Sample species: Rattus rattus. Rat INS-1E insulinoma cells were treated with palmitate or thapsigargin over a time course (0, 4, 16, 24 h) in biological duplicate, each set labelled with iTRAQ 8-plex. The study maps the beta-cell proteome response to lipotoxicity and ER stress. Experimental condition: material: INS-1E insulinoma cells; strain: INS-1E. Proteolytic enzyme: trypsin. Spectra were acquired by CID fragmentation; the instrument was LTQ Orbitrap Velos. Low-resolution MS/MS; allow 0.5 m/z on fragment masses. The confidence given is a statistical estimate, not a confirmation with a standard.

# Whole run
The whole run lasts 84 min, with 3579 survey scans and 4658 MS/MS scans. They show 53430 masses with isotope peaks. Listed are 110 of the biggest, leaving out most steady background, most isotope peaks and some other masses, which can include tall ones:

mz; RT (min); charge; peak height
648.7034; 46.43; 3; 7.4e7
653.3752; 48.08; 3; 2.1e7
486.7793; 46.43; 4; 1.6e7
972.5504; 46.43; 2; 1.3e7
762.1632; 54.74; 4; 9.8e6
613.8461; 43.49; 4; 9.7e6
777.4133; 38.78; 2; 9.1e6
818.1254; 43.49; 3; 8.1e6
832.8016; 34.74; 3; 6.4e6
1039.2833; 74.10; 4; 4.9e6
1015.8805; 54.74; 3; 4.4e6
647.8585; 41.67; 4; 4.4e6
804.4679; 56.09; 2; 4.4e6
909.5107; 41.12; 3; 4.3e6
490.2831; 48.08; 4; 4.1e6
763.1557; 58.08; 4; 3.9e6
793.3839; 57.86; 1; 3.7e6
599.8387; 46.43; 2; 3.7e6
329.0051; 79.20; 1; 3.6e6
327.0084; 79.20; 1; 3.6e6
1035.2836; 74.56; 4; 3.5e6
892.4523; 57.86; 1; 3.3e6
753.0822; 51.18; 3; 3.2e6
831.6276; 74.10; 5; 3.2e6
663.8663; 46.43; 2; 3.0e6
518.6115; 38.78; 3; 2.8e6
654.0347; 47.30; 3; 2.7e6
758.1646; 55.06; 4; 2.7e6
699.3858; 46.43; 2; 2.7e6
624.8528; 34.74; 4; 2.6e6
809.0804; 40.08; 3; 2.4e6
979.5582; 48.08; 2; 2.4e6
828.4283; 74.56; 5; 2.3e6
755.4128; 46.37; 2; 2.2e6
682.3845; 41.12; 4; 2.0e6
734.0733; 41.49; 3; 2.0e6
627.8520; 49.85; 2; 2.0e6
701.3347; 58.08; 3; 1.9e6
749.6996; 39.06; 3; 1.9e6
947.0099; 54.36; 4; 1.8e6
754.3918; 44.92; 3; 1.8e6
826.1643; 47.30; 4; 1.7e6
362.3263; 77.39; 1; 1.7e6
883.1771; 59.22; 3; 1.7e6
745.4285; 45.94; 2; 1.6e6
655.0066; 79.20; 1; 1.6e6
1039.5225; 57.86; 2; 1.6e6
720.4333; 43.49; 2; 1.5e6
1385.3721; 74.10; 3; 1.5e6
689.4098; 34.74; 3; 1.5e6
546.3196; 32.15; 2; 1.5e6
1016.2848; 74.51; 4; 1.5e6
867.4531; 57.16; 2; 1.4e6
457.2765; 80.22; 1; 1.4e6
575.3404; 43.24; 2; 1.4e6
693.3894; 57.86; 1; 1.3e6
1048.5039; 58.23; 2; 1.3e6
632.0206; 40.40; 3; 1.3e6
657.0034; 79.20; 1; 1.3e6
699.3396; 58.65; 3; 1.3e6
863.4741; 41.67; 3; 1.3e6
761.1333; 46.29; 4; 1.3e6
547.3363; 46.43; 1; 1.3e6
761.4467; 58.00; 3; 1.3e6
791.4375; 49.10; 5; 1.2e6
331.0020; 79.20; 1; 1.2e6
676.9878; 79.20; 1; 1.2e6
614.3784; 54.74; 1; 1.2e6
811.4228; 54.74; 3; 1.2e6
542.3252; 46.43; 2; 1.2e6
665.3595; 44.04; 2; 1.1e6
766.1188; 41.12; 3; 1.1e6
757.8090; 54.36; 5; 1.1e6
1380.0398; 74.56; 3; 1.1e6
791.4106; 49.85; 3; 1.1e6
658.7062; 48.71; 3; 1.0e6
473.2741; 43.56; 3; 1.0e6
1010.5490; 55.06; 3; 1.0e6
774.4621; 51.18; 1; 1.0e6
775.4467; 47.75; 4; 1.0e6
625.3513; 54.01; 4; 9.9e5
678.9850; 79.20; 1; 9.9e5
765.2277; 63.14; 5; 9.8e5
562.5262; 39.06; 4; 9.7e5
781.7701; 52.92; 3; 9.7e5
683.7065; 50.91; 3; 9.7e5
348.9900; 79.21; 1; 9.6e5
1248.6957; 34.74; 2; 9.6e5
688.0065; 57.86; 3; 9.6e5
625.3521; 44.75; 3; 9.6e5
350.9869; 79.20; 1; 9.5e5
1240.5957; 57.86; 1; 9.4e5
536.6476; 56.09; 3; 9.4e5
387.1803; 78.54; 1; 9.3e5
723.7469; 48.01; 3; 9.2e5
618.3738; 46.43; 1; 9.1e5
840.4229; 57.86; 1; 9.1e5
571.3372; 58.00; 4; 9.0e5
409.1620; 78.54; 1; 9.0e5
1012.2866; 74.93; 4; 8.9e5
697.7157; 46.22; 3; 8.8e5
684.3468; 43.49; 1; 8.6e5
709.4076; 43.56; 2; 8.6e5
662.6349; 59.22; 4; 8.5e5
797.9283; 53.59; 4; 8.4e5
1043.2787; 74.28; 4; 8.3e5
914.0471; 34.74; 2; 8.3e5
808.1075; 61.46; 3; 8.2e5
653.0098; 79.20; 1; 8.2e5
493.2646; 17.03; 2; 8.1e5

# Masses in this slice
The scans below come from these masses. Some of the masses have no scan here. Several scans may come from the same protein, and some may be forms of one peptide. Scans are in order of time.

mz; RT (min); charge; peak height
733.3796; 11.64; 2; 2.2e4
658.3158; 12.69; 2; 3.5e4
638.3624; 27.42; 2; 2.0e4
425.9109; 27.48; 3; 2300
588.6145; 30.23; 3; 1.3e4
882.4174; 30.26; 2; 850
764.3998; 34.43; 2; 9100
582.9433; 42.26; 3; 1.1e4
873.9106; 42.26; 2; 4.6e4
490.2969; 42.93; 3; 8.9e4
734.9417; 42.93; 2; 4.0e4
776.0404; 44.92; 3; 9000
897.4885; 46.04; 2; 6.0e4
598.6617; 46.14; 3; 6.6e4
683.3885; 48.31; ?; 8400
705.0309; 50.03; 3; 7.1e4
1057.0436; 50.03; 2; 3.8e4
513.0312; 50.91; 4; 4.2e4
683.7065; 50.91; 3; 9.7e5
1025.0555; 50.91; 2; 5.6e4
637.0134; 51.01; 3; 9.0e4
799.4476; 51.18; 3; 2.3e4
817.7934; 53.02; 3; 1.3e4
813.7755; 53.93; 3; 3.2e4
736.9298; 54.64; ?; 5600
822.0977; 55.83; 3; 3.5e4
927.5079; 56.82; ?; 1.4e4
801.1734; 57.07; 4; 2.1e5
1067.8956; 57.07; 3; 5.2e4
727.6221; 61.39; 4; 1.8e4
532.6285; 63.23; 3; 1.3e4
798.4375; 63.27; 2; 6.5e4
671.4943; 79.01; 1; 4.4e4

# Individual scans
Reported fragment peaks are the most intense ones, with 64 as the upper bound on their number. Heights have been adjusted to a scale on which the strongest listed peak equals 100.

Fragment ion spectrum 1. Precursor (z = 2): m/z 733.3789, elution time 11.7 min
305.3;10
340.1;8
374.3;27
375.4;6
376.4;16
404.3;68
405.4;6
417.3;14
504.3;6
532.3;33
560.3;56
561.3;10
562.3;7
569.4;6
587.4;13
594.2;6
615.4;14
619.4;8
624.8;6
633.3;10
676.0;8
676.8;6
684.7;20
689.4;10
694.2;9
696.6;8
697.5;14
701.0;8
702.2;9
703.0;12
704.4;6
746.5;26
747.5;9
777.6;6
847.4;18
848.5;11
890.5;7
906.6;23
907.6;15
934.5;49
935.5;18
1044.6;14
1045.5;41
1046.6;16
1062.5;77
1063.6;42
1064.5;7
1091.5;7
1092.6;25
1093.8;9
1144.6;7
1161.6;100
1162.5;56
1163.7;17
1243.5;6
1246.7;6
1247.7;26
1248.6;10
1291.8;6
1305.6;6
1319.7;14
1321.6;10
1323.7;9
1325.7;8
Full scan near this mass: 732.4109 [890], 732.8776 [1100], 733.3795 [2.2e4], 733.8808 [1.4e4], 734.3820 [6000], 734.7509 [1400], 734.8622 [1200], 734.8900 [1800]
Ions assigned:
374.3 y3 +AQR
560.3 y5 +GE
689.4 y6 +E
746.5 y7 +G
847.4 y8 +T
934.5 y9 +S
1062.5 y10 +Q
404.3 b1 +(itraq8)-V
532.3 b2 +Q
619.4 b3 +S
777.6 b5 +TG
906.6 b6 +E
1092.6 b8 +GE
1291.8 b10 +AQ
1044.6 y10-H2O
1045.5 y10-NH3
376.4 a1
504.3 a2
375.4 y3 13C
405.4 b1 13C
561.3 y5 13C
747.5 y7 13C
848.5 y8 13C
907.6 b6 13C
935.5 y9 13C
1046.6 y10-NH3 13C
1063.6 y10 13C
1093.8 b8 13C
Interpretation: (itraq8)-VQSTGEGEAQR
Match confidence: very high, 99%
From: Fam91a1 protein (Fam91a1, B2RYP3, Rattus norvegicus)

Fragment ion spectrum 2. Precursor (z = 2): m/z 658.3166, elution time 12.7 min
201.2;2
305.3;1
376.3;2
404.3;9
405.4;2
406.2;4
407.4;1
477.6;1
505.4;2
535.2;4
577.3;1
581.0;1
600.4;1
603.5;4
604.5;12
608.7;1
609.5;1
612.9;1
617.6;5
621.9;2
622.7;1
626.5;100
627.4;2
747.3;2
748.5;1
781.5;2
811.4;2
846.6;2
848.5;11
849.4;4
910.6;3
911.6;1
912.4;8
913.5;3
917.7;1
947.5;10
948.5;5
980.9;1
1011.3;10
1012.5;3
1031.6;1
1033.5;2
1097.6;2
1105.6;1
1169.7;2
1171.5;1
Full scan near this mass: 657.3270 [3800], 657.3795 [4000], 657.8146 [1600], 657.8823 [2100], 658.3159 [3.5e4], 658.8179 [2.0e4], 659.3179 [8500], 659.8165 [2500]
Ions assigned:
406.2 y3 +AC(cam)R
535.2 y4 +E
912.4 y7 +TM(ox)E
404.3 b1 +(itraq8)-V
781.5 b4 +TM(ox)E
910.6 b5 +E
405.4 b1 13C
407.4 y3 13C
911.6 b5 13C
913.5 y7 13C
Interpretation: (itraq8)-VTM(ox)EEAC(cam)R
Match confidence: high, 90%
From: Choline-phosphate cytidylyltransferase A (Pcyt1a, P19836, Rattus norvegicus)

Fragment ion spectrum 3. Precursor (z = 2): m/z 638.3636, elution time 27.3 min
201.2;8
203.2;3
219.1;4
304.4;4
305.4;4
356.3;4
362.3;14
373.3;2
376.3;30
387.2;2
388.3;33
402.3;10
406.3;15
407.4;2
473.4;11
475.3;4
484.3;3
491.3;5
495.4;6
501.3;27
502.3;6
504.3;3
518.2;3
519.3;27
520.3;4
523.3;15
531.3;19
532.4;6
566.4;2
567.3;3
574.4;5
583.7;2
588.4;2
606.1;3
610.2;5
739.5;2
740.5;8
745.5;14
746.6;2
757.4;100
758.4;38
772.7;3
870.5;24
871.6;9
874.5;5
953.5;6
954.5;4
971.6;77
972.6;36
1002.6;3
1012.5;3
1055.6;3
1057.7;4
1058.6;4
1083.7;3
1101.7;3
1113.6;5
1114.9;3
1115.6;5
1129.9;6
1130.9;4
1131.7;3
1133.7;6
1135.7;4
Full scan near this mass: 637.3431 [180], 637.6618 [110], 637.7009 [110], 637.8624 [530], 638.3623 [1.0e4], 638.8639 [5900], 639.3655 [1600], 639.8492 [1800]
Ions assigned:
402.3 y3 +QVR
531.3 y4 +E
757.4 y6 +PE
870.5 y7 +I
406.3 b1 +(itraq8)-T
519.3 b2 +I
745.5 b4 +PE
874.5 b5 +E
1002.6 b6 +Q
1101.7 b7 +V
739.5 y6-H2O
740.5 y6-NH3
501.3 b2-H2O
1083.7 b7-H2O
491.3 a2
588.4 a3
407.4 b1 13C
502.3 b2-H2O 13C
520.3 b2 13C
532.4 y4 13C
746.6 b4 13C
758.4 y6 13C
871.6 y7 13C
Interpretation: (itraq8)-TIPEEQVR
Match confidence: very high, 99%
From: FH2 domain-containing protein 1 (Fhdc1, D3ZL83, Rattus norvegicus)

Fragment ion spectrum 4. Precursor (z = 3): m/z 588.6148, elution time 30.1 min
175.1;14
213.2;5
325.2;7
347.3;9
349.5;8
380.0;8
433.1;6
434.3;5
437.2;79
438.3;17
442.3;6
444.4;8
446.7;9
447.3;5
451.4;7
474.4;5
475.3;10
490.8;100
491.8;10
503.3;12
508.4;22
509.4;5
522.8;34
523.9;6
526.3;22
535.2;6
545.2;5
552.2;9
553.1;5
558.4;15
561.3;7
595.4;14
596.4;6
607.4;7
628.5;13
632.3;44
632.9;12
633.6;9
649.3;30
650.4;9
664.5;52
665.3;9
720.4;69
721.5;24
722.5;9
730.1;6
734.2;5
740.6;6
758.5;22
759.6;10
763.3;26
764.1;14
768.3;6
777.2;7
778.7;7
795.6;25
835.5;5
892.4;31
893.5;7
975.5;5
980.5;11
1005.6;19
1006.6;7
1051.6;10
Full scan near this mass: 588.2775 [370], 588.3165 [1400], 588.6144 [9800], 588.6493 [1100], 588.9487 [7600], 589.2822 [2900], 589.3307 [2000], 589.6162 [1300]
Ions assigned:
175.1 y1 +R
437.2 y3 +FD
552.2 y4 +D
649.3 y5 +P
325.2 y5 2+
720.4 y6 +A
835.5 y7 +D
892.4 y8 +G
446.7 y8 2+
522.8 b6 2+
558.4 b7 2+ +A
664.5 b9 2+ +PD
795.6 b11 2+ +FD
535.2 y4-NH3
632.3 y5-NH3
438.3 y3 13C
650.4 y5 13C
721.5 y6 13C
893.5 y8 13C
Interpretation: (itraq8)-RYTM(ox)GDAPDFDR
Match confidence: very high, 99%
From: Glutathione S-transferase Mu 7 (Gstm7, P08009, Rattus norvegicus)

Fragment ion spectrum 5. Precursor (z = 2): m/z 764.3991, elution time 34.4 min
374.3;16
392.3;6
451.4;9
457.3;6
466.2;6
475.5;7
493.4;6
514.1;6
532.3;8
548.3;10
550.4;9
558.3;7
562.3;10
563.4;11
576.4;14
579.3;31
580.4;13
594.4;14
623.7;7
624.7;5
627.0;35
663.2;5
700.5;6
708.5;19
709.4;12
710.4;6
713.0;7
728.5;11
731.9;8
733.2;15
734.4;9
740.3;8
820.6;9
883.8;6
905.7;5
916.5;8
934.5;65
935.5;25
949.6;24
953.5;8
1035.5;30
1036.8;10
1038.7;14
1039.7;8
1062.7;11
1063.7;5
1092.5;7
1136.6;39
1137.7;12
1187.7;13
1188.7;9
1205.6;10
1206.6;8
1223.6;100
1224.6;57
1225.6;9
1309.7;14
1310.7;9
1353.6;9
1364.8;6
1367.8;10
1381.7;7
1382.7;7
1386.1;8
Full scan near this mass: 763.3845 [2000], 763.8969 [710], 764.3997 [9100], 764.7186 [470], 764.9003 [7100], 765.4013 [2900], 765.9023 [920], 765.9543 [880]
Ions assigned:
466.2 y3 +YQR
579.3 y4 +L
708.5 y5 +E
934.5 y7 +PE
1035.5 y8 +T
1136.6 y9 +T
392.3 b1 +(itraq8)-S
493.4 b2 +T
594.4 b3 +T
820.6 b5 +PE
949.6 b6 +E
1062.7 b7 +L
1353.6 b9 +YQ
562.3 y4-NH3
916.5 y7-H2O
475.5 b2-H2O
576.4 b3-H2O
580.4 y4 13C
935.5 y7 13C
1063.7 b7 13C
1137.7 y9 13C
Interpretation: (itraq8)-STTPEELYQR
Match confidence: very high, 99%
From: NBAS subunit of NRZ tethering complex (Nbas, F1M0U5, Rattus norvegicus)

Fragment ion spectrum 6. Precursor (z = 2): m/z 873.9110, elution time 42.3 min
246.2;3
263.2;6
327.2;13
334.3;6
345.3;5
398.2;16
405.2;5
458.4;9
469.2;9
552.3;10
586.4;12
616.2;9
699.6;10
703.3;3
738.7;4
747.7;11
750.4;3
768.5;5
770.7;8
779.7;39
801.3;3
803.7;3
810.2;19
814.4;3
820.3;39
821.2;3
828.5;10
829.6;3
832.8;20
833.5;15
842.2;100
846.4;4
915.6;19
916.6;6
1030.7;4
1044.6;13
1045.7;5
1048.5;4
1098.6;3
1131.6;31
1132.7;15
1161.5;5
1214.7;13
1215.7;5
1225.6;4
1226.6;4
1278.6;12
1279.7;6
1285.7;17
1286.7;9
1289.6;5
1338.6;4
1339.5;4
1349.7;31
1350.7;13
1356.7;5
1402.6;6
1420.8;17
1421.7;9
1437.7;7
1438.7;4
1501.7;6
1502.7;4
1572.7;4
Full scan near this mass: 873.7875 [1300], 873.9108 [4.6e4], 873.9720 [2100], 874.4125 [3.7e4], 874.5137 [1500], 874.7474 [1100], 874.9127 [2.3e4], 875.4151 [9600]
Ions assigned:
246.2 y2 +AR
345.3 y3 +V
458.4 y4 +L
586.4 y5 +Q
699.6 y6 +L
828.5 y7 +E
915.6 y8 +S
1044.6 y9 +E
1131.6 y10 +S
1278.6 y11 +M(ox)
1349.7 y12 +A
1420.8 y13 +A
779.7 y14 2+ +H
327.2 b2 +(ac)-M(ox)H
398.2 b3 +A
469.2 b4 +A
616.2 b5 +M(ox)
703.3 b6 +S
1048.5 b9 +ESE
1161.5 b10 +L
1289.6 b11 +Q
1402.6 b12 +L
1501.7 b13 +V
1572.7 b14 +A
814.4 b7-H2O
829.6 y7 13C
916.6 y8 13C
1045.7 y9 13C
1132.7 y10 13C
1279.7 y11 13C
1350.7 y12 13C
1421.7 y13 13C
1502.7 b13 13C
Interpretation: (ac)-M(ox)HAAM(ox)SESELQLVAR
Match confidence: very high, 99%
From: Adenine phosphoribosyltransferase (Galns, A0ABK0LFH2, Rattus norvegicus)

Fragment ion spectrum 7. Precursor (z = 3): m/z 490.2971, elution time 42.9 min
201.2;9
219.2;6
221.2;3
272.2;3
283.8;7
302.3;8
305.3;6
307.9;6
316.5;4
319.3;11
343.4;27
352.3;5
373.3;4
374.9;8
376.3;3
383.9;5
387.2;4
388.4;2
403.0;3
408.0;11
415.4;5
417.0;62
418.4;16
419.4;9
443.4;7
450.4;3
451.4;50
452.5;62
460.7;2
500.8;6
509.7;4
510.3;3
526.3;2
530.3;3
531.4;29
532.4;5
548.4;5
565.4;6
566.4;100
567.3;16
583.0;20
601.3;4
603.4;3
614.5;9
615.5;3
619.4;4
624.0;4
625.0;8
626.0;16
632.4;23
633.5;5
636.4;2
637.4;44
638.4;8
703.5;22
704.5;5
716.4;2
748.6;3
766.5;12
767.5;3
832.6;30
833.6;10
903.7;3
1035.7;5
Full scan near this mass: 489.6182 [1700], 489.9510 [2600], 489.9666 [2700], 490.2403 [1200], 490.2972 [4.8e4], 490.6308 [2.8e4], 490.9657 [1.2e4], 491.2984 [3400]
Ions assigned:
451.4 y1 +K(itraq8)
566.4 y2 +D
637.4 y3 +A
319.3 y3 2+
766.5 y4 +E
383.9 y4 2+
526.3 y7 2+ +LTA
418.4 b1 +(itraq8)-L
531.4 b2 +L
632.4 b3 +T
703.5 b4 +A
352.3 b4 2+
832.6 b5 +E
417.0 b5 2+
903.7 b6 +A
452.5 b6 2+
548.4 y2-H2O
619.4 y3-H2O
614.5 b3-H2O
343.4 b4-H2O 2+
408.0 b5-H2O 2+
532.4 b2 13C
567.3 y2 13C
615.5 b3-H2O 13C
633.5 b3 13C
638.4 y3 13C
704.5 b4 13C
767.5 y4 13C
833.6 b5 13C
Interpretation: (itraq8)-LLTAEADK(itraq8)
Match confidence: very high, 99%
From: Pleiotropic regulator 1 (Plrg1, Q9WUC8, Rattus norvegicus)

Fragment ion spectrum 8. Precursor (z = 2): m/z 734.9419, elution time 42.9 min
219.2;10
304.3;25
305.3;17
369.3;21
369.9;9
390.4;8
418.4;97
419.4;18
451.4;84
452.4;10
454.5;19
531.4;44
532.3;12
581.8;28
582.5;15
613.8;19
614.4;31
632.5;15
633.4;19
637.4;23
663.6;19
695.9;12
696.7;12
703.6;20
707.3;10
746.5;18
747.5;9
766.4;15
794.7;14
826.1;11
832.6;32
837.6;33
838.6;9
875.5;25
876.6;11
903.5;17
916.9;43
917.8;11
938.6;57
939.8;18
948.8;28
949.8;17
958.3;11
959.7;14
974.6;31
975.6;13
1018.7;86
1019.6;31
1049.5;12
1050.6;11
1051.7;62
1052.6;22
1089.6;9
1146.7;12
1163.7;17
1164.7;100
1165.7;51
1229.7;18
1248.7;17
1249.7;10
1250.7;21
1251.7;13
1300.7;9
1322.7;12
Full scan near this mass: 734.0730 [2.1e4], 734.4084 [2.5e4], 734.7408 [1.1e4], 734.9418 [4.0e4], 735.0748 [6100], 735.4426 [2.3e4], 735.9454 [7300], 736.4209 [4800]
Same neutral mass as scan 7, at another charge and at about the same time. Recurring here: that scan's b2, b3, b4, b5, b6, y1, y3 and y4.
Ions assigned:
451.4 y1 +K(itraq8)
637.4 y3 +AD
766.4 y4 +E
837.6 y5 +A
938.6 y6 +T
1051.7 y7 +L
418.4 b1 +(itraq8)-L
531.4 b2 +L
632.5 b3 +T
703.6 b4 +A
832.6 b5 +E
903.5 b6 +A
1018.7 b7 +D
614.4 b3-H2O
390.4 a1
419.4 b1 13C
452.4 y1 13C
532.3 b2 13C
838.6 y5 13C
939.8 y6 13C
1019.6 b7 13C
1052.6 y7 13C
Interpretation: (itraq8)-LLTAEADK(itraq8)
Match confidence: very high, 99%
From: Pleiotropic regulator 1 (Plrg1, Q9WUC8, Rattus norvegicus)

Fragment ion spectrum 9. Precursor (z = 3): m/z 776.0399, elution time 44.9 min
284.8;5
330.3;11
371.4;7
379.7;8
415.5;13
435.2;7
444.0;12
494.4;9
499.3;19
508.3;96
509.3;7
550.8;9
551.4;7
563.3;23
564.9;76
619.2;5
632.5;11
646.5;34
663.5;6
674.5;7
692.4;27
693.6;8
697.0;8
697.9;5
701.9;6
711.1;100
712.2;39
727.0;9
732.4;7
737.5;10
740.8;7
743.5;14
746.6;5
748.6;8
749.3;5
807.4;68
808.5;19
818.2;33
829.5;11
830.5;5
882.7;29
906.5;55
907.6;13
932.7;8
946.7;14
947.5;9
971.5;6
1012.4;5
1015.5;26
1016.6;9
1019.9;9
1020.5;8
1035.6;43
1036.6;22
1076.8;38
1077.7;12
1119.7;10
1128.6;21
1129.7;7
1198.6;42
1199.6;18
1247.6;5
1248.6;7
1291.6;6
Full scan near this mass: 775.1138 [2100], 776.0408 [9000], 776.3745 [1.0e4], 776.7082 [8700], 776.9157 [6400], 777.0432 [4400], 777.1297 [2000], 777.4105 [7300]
Ions assigned:
435.2 y3 +M(ox)LR
563.3 y4 +Q
692.4 y5 +E
807.4 y6 +D
906.5 y7 +V
1035.6 y8 +E
1198.6 y9 +Y
749.3 y12 2+ +GEI
499.3 b2 +(itraq8)-GH
330.3 b3 2+ +C(cam)
379.7 b4 2+ +V
829.5 b5 +A
415.5 b5 2+
444.0 b6 2+ +G
1015.5 b7 +E
508.3 b7 2+
1128.6 b8 +I
564.9 b8 2+
1291.6 b9 +Y
646.5 b9 2+
711.1 b10 2+ +E
818.2 b12 2+ +VD
882.7 b13 2+ +E
946.7 b14 2+ +Q
1019.9 b15 2+ +M(ox)
1076.8 b16 2+ +L
701.9 b10-H2O 2+
693.6 y5 13C
808.5 y6 13C
830.5 b5 13C
907.6 y7 13C
1016.6 b7 13C
1036.6 y8 13C
1129.7 b8 13C
1199.6 y9 13C
Interpretation: (itraq8)-GHC(cam)VAGEIYEVDEQM(ox)LR
Match confidence: very high, 99%
From: Gamma-glutamylaminecyclotransferase (Ggact, Q4KM86, Rattus norvegicus)

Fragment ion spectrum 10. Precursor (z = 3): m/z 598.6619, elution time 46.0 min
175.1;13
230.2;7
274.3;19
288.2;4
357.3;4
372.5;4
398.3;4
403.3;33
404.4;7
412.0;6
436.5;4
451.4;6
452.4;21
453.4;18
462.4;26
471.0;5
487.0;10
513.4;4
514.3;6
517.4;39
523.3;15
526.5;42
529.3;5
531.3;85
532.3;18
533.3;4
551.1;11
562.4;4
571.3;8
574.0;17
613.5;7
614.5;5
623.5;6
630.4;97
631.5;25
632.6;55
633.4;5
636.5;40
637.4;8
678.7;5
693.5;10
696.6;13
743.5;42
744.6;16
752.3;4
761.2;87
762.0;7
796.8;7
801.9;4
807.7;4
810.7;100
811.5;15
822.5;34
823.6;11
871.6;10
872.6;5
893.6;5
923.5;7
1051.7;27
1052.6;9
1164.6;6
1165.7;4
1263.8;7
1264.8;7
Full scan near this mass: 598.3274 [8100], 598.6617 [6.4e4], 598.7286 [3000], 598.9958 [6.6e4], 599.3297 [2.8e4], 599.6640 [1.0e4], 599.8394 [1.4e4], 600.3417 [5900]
Ions assigned:
175.1 y1 +R
274.3 y2 +V
403.3 y3 +E
531.3 y4 +Q
630.4 y5 +V
743.5 y6 +L
372.5 y6 2+
871.6 y7 +Q
436.5 y7 2+
487.0 y8 2+ +T
452.4 b1 +(itraq8)-M(ox)
523.3 b2 +A
693.5 b4 +LG
822.5 b5 +E
923.5 b6 +T
462.4 b6 2+
1051.7 b7 +Q
526.5 b7 2+
1164.6 b8 +L
1263.8 b9 +V
632.6 b9 2+
696.6 b10 2+ +Q
761.2 b11 2+ +E
810.7 b12 2+ +V
513.4 y4-H2O
514.3 y4-NH3
517.4 b7-H2O 2+
574.0 b8-H2O 2+
623.5 b9-H2O 2+
636.5 b3 or y11 2+
404.4 y3 13C
532.3 y4 13C
631.5 y5 13C
744.6 y6 13C
823.6 b5 13C
872.6 y7 13C
1052.6 b7 13C
1165.7 b8 13C
1264.8 b9 13C
Interpretation: (itraq8)-M(ox)ALGETQLVQEVR
Match confidence: very high, 99%
From: RNA binding motif protein 19 (Rbm19, A0ABK0LLW4, Rattus norvegicus)

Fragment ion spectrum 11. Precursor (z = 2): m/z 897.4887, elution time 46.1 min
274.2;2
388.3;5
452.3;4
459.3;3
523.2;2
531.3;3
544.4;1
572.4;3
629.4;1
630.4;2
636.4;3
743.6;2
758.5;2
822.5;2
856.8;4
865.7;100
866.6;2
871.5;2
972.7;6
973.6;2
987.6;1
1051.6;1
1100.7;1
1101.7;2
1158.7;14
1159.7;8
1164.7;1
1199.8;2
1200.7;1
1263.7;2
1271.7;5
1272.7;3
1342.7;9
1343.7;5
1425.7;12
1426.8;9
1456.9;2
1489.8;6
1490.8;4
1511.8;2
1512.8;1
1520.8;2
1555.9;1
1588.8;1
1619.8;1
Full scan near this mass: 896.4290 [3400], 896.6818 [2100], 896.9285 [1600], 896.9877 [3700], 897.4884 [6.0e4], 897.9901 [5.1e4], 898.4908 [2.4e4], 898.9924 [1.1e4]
Same neutral mass as scan 10, in a different charge state and at about the same time. The peaks in common include scan 10's b2, b5, b7, b8, b9, y2, y4 and y5.
Ions assigned:
274.2 y2 +VR
531.3 y4 +QE
630.4 y5 +V
972.7 y8 +TQL
1101.7 y9 +E
1158.7 y10 +G
1271.7 y11 +L
1342.7 y12 +A
452.3 b1 +(itraq8)-M(ox)
523.2 b2 +A
636.4 b3 +L
822.5 b5 +GE
1051.6 b7 +TQ
1164.7 b8 +L
1263.7 b9 +V
1520.8 b11 +QE
973.6 y8 13C
1159.7 y10 13C
1272.7 y11 13C
1343.7 y12 13C
Interpretation: (itraq8)-M(ox)ALGETQLVQEVR
Match confidence: very high, 99%
From: RNA binding motif protein 19 (Rbm19, A0ABK0LLW4, Rattus norvegicus)

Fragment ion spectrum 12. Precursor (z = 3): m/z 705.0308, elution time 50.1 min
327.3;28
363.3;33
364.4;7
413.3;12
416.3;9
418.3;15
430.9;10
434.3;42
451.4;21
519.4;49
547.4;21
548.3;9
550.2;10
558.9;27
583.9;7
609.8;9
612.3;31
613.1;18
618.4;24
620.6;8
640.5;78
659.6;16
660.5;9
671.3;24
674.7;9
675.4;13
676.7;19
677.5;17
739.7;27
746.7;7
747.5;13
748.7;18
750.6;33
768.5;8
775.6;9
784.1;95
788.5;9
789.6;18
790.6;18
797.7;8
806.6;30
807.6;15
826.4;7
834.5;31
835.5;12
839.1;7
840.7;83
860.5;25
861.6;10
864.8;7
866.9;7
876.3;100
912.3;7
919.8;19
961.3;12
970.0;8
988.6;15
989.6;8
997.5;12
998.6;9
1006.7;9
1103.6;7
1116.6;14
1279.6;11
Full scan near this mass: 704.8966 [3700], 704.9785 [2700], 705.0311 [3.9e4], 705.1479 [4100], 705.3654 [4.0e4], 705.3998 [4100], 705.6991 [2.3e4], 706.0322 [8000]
Ions assigned:
363.3 y3 +STR
434.3 y4 +A
547.4 y5 +L
618.4 y6 +A
747.5 y7 +E
834.5 y8 +S
997.5 y9 +Y
418.3 b1 +(itraq8)-L
789.6 b4 +NQE
860.5 b5 +A
988.6 b6 +Q
1116.6 b7 +Q
1279.6 b8 +Y
640.5 b8 2+
748.7 b10 2+ +SE
784.1 b11 2+ +A
840.7 b12 2+ +L
876.3 b13 2+ +A
919.8 b14 2+ +S
970.0 b15 2+ +T
416.3 y4-H2O
866.9 b13-H2O 2+
364.4 y3 13C
548.3 y5 13C
835.5 y8 13C
861.6 b5 13C
989.6 b6 13C
998.6 y9 13C
Interpretation: (itraq8)-LNQEAQQYSEALASTR
Match confidence: very high, 99%
From: Golgi-associated plant pathogenesis-related protein 1 (Glipr2, A0A8I5ZKH6, Rattus norvegicus)

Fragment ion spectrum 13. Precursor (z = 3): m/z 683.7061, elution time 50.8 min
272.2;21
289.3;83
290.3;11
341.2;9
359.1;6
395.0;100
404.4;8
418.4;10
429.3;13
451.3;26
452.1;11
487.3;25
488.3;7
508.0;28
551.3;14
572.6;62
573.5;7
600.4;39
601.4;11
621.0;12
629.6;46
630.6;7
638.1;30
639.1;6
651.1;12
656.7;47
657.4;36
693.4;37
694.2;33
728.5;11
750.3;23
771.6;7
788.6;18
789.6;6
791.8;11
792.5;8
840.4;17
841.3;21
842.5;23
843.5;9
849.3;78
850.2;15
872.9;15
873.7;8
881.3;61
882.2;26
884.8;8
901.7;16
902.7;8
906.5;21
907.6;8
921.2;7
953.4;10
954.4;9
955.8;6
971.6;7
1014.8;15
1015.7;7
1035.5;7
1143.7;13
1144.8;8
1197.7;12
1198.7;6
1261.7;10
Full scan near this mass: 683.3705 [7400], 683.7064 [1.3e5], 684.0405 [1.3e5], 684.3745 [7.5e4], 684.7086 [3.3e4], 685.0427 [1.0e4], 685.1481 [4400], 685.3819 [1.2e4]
Ions assigned:
289.3 y2 +NR
404.4 y3 +D
551.3 y4 +M(ox)
792.5 y6 +QL
906.5 y7 +N
1035.5 y8 +E
1261.7 y10 +IL
418.4 b1 +(itraq8)-I
788.6 b4 +RVD
395.0 b4 2+
901.7 b5 +I
1014.8 b6 +L
508.0 b6 2+
1143.7 b7 +E
572.6 b7 2+
629.6 b8 2+ +N
693.4 b9 2+ +Q
750.3 b10 2+ +L
881.3 b12 2+ +M(ox)D
272.2 y2-NH3
771.6 b4-NH3
884.8 b5-NH3
789.6 b4 13C
902.7 b5 13C
907.6 y7 13C
1015.7 b6 13C
1144.8 b7 13C
Interpretation: (itraq8)-IRVDILENQLM(ox)DNR
Match confidence: very high, 99%
From: Glutathione S-transferase Mu 7 (Gstm7, P08009, Rattus norvegicus)

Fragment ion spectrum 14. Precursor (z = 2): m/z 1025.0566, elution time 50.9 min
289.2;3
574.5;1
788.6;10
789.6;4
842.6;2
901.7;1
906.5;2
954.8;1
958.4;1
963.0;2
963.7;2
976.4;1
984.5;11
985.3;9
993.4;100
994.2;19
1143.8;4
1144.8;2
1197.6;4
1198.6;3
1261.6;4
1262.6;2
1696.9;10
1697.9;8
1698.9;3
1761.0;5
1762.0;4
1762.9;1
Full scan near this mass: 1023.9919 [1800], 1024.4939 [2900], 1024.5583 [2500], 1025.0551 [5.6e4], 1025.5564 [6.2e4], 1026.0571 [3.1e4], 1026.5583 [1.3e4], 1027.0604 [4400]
The same neutral mass as scan 13, in a different charge state and at about the same time. Recurring here: that scan's b4, b5, b7, y2, y7 and y10.
Ions assigned:
289.2 y2 +NR
906.5 y7
1261.6 y10 +ILE
574.5 b2 +(itraq8)-IR
788.6 b4 +VD
901.7 b5 +I
1143.8 b7 +LE
1761.0 b12
789.6 b4 13C
1144.8 b7 13C
1262.6 y10 13C
1762.0 b12 13C
Interpretation: (itraq8)-IRVDILENQLM(ox)DNR
Match confidence: high, 90%
From: Glutathione S-transferase Mu 7 (Gstm7, P08009, Rattus norvegicus)

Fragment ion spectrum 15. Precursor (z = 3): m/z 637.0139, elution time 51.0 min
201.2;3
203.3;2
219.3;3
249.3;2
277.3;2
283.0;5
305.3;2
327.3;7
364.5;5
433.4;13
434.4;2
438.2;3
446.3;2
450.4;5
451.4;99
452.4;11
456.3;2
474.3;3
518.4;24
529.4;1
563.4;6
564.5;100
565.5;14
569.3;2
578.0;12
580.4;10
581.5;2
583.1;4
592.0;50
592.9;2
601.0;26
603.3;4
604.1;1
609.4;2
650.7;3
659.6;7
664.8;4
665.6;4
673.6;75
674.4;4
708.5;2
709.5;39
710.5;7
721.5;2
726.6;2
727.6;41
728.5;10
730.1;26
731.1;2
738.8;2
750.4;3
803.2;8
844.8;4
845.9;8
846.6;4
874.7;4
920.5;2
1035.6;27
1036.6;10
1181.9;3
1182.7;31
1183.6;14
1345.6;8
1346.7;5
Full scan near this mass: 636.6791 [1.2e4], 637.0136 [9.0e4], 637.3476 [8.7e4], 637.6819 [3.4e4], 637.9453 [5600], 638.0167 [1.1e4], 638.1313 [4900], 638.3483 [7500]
Ions assigned:
451.4 y1 +K(itraq8)
564.5 y2 +L
283.0 y2 2+
727.6 y3 +Y
364.5 y3 2+
874.7 y4 +F
601.0 y7 2+ +PND
433.4 b1 +(itraq8)-Q
580.4 b2 +F
709.5 b3 +E
920.5 b5 +PN
1035.6 b6 +D
518.4 b6 2+
1182.7 b7 +F
592.0 b7 2+
1345.6 b8 +Y
673.6 b8 2+
563.4 b2-NH3
730.1 b9 2+ or y9-H2O 2+
452.4 y1 13C
565.5 y2 13C
581.5 b2 13C
710.5 b3 13C
728.5 y3 13C
1036.6 b6 13C
1183.6 b7 13C
1346.7 b8 13C
Interpretation: (itraq8)-QFEPNDFYLK(itraq8)
Match confidence: very high, 99%
From: Activity-dependent neuroprotector homeobox protein (Adnp, Q9JKL8, Rattus norvegicus)

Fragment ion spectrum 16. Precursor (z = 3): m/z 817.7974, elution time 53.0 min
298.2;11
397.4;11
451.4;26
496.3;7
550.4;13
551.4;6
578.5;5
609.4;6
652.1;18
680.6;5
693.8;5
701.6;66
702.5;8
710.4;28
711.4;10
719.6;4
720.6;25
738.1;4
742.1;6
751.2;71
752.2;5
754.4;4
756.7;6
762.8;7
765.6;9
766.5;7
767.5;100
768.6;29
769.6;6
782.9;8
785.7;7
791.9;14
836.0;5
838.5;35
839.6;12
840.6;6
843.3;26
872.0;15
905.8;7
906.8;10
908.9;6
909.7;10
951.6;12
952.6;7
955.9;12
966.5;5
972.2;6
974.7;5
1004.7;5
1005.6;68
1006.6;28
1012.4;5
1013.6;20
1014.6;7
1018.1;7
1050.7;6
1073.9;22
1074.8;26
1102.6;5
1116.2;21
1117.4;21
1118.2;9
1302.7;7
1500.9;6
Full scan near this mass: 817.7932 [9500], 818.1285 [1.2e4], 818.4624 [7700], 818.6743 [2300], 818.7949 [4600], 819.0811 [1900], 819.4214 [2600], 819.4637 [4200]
Ions assigned:
451.4 y1 +K(itraq8)
550.4 y2 +V
710.4 y3 +C(cam)
767.5 y4 +G
838.5 y5 +A
951.6 y6 +I
1050.7 y7 +V
1005.6 b7
1102.6 b8 +P
1302.7 b10 +AE
652.1 b10 2+
701.6 b11 2+ +V
1500.9 b12 +V
751.2 b12 2+
843.3 b14 2+ +IA
872.0 b15 2+ +G
578.5 b9-H2O 2+
742.1 b12-H2O 2+
551.4 y2 13C
711.4 y3 13C
768.6 y4 13C
839.6 y5 13C
1006.6 b7 13C
Interpretation: (itraq8)-NELTSGVPAEVVIAGC(cam)VK(itraq8)
Match confidence: very high, 99%
From: Poly [ADP-ribose] polymerase (Parp14, F1LZ05, Rattus norvegicus)

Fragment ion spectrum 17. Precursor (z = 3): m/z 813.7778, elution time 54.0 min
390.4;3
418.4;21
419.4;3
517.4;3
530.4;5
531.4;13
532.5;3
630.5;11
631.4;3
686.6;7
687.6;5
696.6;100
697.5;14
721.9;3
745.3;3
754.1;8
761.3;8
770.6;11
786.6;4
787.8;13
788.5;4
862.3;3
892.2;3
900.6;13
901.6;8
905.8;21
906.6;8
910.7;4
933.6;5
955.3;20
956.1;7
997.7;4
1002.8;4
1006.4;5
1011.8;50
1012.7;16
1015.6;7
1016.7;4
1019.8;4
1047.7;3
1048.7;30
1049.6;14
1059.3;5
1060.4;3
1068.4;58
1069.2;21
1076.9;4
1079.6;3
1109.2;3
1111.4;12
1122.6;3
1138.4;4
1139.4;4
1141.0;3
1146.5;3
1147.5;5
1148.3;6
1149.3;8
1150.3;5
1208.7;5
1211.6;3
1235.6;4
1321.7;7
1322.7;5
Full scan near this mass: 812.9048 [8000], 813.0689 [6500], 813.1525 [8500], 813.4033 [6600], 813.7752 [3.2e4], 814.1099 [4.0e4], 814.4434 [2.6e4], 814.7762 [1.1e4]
Ions assigned:
530.4 y4
900.6 y8
1015.6 y9 +D
696.6 y12 2+ +YGR
754.1 y13 2+ +D
905.8 y16 2+ +SSE
955.3 y17 2+ +V
1011.8 y18 2+ +L
418.4 b1 +(itraq8)-L
531.4 b2 +L
630.5 b3 +V
933.6 b6 +SSE
1048.7 b7 +D
770.6 b11 2+
1019.8 b16 2+
786.6 b5-H2O
390.4 a1
419.4 b1 13C
532.5 b2 13C
631.4 b3 13C
901.6 y8 13C
1016.7 y9 13C
1049.6 b7 13C
Interpretation: (itraq8)-LLVSSEDYGRDLTGVQNLR
Match confidence: very high, 99%
From: Spectrin alpha chain, non-erythrocytic 1 (Sptan1, P16086, Rattus norvegicus)

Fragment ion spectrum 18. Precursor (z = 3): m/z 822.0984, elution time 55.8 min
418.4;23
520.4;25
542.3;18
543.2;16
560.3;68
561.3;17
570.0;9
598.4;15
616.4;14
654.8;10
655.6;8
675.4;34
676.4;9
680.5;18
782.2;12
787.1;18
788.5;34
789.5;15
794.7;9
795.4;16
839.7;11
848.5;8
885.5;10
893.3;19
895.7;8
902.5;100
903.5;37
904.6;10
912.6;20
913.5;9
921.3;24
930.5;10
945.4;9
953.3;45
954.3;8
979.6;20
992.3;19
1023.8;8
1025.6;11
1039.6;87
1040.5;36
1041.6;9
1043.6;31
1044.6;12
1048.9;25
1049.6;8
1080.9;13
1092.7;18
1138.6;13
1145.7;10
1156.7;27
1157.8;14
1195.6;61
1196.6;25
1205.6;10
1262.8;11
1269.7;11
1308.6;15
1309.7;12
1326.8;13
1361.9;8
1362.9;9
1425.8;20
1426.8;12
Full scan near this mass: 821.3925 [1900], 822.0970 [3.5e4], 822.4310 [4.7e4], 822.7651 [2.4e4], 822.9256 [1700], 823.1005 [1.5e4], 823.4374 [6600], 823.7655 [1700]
Ions assigned:
560.3 y4
675.4 y5 +D
788.5 y6 +I
902.5 y7 +N
1039.6 y8 +H
520.4 y8 2+
1138.6 y9 +V
570.0 y9 2+
1195.6 y10 +G
598.4 y10 2+
893.3 y15 2+
418.4 b1 +(itraq8)-I
680.5 b3 +M(ox)D
930.5 b5 +YS
1043.6 b6 +L
1156.7 b7 +L
1269.7 b8 +L
1326.8 b9 +G
1425.8 b10 +V
782.2 b11 2+ +H
895.7 b13 2+ +NI
953.3 b14 2+ +D
1145.7 b17 2+ +QQE
912.6 b5-H2O
1025.6 b6-H2O
561.3 y4 13C
676.4 y5 13C
789.5 y6 13C
903.5 y7 13C
913.5 b5-H2O 13C
1040.5 y8 13C
1044.6 b6 13C
1157.8 b7 13C
1196.6 y10 13C
1426.8 b10 13C
Interpretation: (itraq8)-IM(ox)DYSLLLGVHNIDQQER
Match confidence: very high, 99%
From: Phosphatidylinositol 4-phosphate 5-kinase type-1 gamma (Pip5k1c, Q5I6B8, Rattus norvegicus)

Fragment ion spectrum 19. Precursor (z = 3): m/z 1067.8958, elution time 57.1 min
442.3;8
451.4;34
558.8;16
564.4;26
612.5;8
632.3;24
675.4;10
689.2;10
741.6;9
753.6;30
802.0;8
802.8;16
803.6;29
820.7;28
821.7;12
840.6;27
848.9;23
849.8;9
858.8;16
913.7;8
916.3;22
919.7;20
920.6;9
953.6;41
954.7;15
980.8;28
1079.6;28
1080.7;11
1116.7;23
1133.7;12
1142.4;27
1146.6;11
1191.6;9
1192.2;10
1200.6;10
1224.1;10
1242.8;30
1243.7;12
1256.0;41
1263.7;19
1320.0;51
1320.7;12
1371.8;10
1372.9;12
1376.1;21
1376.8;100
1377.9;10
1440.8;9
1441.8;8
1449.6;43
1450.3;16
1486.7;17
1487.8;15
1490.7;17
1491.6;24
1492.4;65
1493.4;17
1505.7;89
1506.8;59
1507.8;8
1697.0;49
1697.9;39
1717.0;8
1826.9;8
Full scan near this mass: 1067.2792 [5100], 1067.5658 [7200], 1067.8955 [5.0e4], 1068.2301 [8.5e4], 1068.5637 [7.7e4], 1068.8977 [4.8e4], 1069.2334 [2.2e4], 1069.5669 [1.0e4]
Ions assigned:
451.4 y1 +K(itraq8)
564.4 y2 +L
820.7 y4 +QQ
919.7 y5 +V
1079.6 y6 +C(cam)
1242.8 y7 +Y
1371.8 y8 +E
1486.7 y9 +D
1697.0 y11 +PI
848.9 y11 2+
913.7 y12 2+ +E
442.3 b1 +(itraq8)-H
612.5 b3 +GL
741.6 b4 +E
840.6 b5 +V
953.6 b6 +I
1116.7 b7 +Y
558.8 b7 2+
1263.7 b8 +M(ox)
632.3 b8 2+
1376.8 b9 +I
689.2 b9 2+
1505.7 b10 +E
753.6 b10 2+
802.0 b11 2+ +P
858.8 b12 2+ +I
916.3 b13 2+ +D
980.8 b14 2+ +E
1142.4 b16 2+ +YC(cam)
1191.6 b17 2+ +V
1256.0 b18 2+ +Q
1320.0 b19 2+ +Q
1376.1 b20 2+ +L
675.4 y3-NH3
803.6 y4-NH3
821.7 y4 13C
920.6 y5 13C
954.7 b6 13C
1080.7 y6 13C
1243.7 y7 13C
1377.9 b9 13C
1487.8 y9 13C
1506.8 b10 13C
1697.9 y11 13C
Interpretation: (itraq8)-HGLEVIYM(ox)IEPIDEYC(cam)VQQLK(itraq8)
Match confidence: very high, 99%
From: Heat shock protein HSP 90-alpha (Hsp90aa1, P82995, Rattus norvegicus)

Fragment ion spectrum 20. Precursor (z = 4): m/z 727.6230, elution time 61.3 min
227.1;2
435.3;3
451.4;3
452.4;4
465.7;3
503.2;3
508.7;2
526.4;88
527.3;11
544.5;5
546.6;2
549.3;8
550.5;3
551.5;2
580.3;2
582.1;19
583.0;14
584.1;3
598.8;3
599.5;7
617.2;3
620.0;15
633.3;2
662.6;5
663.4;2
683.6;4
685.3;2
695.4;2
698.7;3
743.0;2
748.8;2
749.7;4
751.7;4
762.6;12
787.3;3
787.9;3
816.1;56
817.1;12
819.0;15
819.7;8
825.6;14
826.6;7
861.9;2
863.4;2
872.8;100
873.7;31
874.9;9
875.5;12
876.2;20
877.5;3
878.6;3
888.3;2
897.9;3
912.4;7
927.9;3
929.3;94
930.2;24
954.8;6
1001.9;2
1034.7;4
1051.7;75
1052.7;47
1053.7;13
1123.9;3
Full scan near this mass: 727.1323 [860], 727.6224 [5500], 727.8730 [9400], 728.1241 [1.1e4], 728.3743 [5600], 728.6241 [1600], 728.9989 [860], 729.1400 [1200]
Ions assigned:
435.3 y3 +FIR
549.3 y4 +N
662.6 y5 +L
825.6 y6 +Y
1051.7 y8 +PE
526.4 y8 2+
816.1 b10 2+
872.8 b11 2+ +L
929.3 b12 2+ +I
1123.9 b15 2+ +PEY
550.5 y4 13C
663.4 y5 13C
826.6 y6 13C
1052.7 y8 13C
Interpretation: (itraq8)-RVFIM(diox)DNC(cam)EELIPEYLNFIR
Match confidence: very low, 35%
From: Heat shock protein HSP 90-alpha (Hsp90aa1, P82995, Rattus norvegicus), if the peptide is right

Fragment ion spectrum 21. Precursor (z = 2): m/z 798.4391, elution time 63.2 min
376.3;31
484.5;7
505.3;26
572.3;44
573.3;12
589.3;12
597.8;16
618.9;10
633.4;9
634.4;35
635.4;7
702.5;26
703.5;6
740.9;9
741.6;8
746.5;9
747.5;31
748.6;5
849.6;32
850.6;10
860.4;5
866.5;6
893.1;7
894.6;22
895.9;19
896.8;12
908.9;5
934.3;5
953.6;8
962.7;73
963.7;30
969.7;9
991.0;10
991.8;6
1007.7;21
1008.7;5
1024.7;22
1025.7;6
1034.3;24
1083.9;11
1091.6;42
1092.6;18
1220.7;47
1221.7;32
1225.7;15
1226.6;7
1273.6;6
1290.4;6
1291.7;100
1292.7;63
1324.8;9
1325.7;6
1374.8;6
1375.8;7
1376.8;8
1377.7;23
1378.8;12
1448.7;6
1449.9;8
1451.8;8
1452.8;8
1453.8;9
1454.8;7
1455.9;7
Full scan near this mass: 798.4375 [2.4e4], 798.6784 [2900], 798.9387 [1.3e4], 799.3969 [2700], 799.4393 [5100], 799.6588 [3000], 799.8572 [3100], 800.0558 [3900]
Ions assigned:
589.3 y4
702.5 y5 +L
849.6 y6 +F
962.7 y7 +L
1091.6 y8 +E
1220.7 y9 +E
376.3 b1 +(itraq8)-A
505.3 b2 +E
634.4 b3 +E
747.5 b4 +L
894.6 b5 +F
1007.7 b6 +L
1225.7 b7 +W(diox)
1324.8 b8 +V
572.3 y4-NH3
866.5 a5
573.3 y4-NH3 13C
635.4 b3 13C
703.5 y5 13C
748.6 b4 13C
850.6 y6 13C
963.7 y7 13C
1008.7 b6 13C
1092.6 y8 13C
1221.7 y9 13C
1226.6 b7 13C
1325.7 b8 13C
Interpretation: (itraq8)-AEELFLW(diox)VPR
Match confidence: high, 90%
From: Actin-histidine N-methyltransferase (Setd3, G3V6U9, Rattus norvegicus)

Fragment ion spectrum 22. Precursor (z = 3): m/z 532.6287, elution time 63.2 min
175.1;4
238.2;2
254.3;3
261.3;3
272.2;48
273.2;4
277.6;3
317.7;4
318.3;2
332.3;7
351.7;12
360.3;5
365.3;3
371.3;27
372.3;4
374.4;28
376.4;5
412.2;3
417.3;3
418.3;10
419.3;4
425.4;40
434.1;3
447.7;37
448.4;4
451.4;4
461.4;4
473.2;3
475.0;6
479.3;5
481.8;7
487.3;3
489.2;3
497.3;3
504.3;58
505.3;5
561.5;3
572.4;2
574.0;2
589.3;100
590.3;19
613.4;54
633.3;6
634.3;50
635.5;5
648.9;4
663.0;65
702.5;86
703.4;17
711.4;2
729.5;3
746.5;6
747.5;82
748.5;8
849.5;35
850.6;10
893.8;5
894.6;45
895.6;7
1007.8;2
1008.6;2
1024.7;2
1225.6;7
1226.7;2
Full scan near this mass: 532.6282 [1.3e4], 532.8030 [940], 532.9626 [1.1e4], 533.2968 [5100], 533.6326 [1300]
Same neutral mass as scan 21, in a different charge state and at about the same time. Recurring here: that scan's b3, b4, b5, b6, b7, y4, y5 and y6.
Ions assigned:
175.1 y1 +R
272.2 y2 +P
371.3 y3 +V
589.3 y4 +W(diox)
702.5 y5 +L
351.7 y5 2+
849.5 y6 +F
425.4 y6 2+
481.8 y7 2+ +L
376.4 b1 +(itraq8)-A
634.3 b3 +EE
747.5 b4 +L
374.4 b4 2+
894.6 b5 +F
447.7 b5 2+
1007.8 b6 +L
504.3 b6 2+
1225.6 b7 +W(diox)
613.4 b7 2+
663.0 b8 2+ +V
254.3 y2-H2O
487.3 b2-H2O
729.5 b4-H2O
372.3 y3 13C
590.3 y4 13C
635.5 b3 13C
703.4 y5 13C
748.5 b4 13C
850.6 y6 13C
895.6 b5 13C
1226.7 b7 13C
Interpretation: (itraq8)-AEELFLW(diox)VPR
Match confidence: high, 90%
From: Actin-histidine N-methyltransferase (Setd3, G3V6U9, Rattus norvegicus)

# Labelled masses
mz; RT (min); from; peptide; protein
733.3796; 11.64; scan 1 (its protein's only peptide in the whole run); (itraq8)-VQSTGEGEAQR; Fam91a1 (rests on one peptide)
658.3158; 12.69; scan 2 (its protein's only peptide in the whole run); (itraq8)-VTM(ox)EEAC(cam)R; Pcyt1a (rests on one peptide)
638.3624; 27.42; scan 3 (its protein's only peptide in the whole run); (itraq8)-TIPEEQVR; Fhdc1 (rests on one peptide)
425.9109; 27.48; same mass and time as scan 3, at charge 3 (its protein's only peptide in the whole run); (itraq8)-TIPEEQVR; Fhdc1 (rests on one peptide)
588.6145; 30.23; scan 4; (itraq8)-RYTM(ox)GDAPDFDR; Gstm7
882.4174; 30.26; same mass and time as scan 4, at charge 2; (itraq8)-RYTM(ox)GDAPDFDR; Gstm7
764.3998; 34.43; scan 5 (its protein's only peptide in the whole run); (itraq8)-STTPEELYQR; Nbas (rests on one peptide)
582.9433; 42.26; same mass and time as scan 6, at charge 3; (ac)-M(ox)HAAM(ox)SESELQLVAR; Galns
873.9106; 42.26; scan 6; (ac)-M(ox)HAAM(ox)SESELQLVAR; Galns
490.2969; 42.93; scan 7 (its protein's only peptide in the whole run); (itraq8)-LLTAEADK(itraq8); Plrg1 (rests on one peptide)
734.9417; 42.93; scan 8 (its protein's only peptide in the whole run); (itraq8)-LLTAEADK(itraq8); Plrg1 (rests on one peptide)
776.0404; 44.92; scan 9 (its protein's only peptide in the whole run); (itraq8)-GHC(cam)VAGEIYEVDEQM(ox)LR; Ggact (rests on one peptide)
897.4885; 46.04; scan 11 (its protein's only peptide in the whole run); (itraq8)-M(ox)ALGETQLVQEVR; Rbm19 (rests on one peptide)
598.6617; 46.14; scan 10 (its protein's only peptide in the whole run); (itraq8)-M(ox)ALGETQLVQEVR; Rbm19 (rests on one peptide)
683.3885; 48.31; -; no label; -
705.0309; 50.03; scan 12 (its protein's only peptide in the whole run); (itraq8)-LNQEAQQYSEALASTR; Glipr2 (rests on one peptide)
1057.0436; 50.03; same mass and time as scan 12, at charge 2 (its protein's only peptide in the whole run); (itraq8)-LNQEAQQYSEALASTR; Glipr2 (rests on one peptide)
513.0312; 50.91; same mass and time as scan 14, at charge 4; (itraq8)-IRVDILENQLM(ox)DNR; Gstm7
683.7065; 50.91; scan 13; (itraq8)-IRVDILENQLM(ox)DNR; Gstm7
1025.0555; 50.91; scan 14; (itraq8)-IRVDILENQLM(ox)DNR; Gstm7
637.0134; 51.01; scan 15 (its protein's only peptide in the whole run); (itraq8)-QFEPNDFYLK(itraq8); Adnp (rests on one peptide)
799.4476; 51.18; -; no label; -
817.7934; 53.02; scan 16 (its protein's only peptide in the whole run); (itraq8)-NELTSGVPAEVVIAGC(cam)VK(itraq8); Parp14 (rests on one peptide)
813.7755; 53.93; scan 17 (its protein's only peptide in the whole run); (itraq8)-LLVSSEDYGRDLTGVQNLR; Sptan1 (rests on one peptide)
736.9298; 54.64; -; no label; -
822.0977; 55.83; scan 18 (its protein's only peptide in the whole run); (itraq8)-IM(ox)DYSLLLGVHNIDQQER; Pip5k1c (rests on one peptide)
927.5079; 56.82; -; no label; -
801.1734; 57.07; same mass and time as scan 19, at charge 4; (itraq8)-HGLEVIYM(ox)IEPIDEYC(cam)VQQLK(itraq8); Hsp90aa1
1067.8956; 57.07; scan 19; (itraq8)-HGLEVIYM(ox)IEPIDEYC(cam)VQQLK(itraq8); Hsp90aa1
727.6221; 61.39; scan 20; (itraq8)-RVFIM(diox)DNC(cam)EELIPEYLNFIR (only a guess); Hsp90aa1, if the peptide is right
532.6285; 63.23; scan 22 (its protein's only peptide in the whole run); (itraq8)-AEELFLW(diox)VPR; Setd3 (rests on one peptide)
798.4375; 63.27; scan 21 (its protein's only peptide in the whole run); (itraq8)-AEELFLW(diox)VPR; Setd3 (rests on one peptide)
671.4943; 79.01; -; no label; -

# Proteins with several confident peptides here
- Scans 4, 13 and 14: 2 peptides of Glutathione S-transferase Mu 7 (Gstm7, P08009, Rattus norvegicus). These scans cover residues 32-43 and 95-108 of its 218 residues.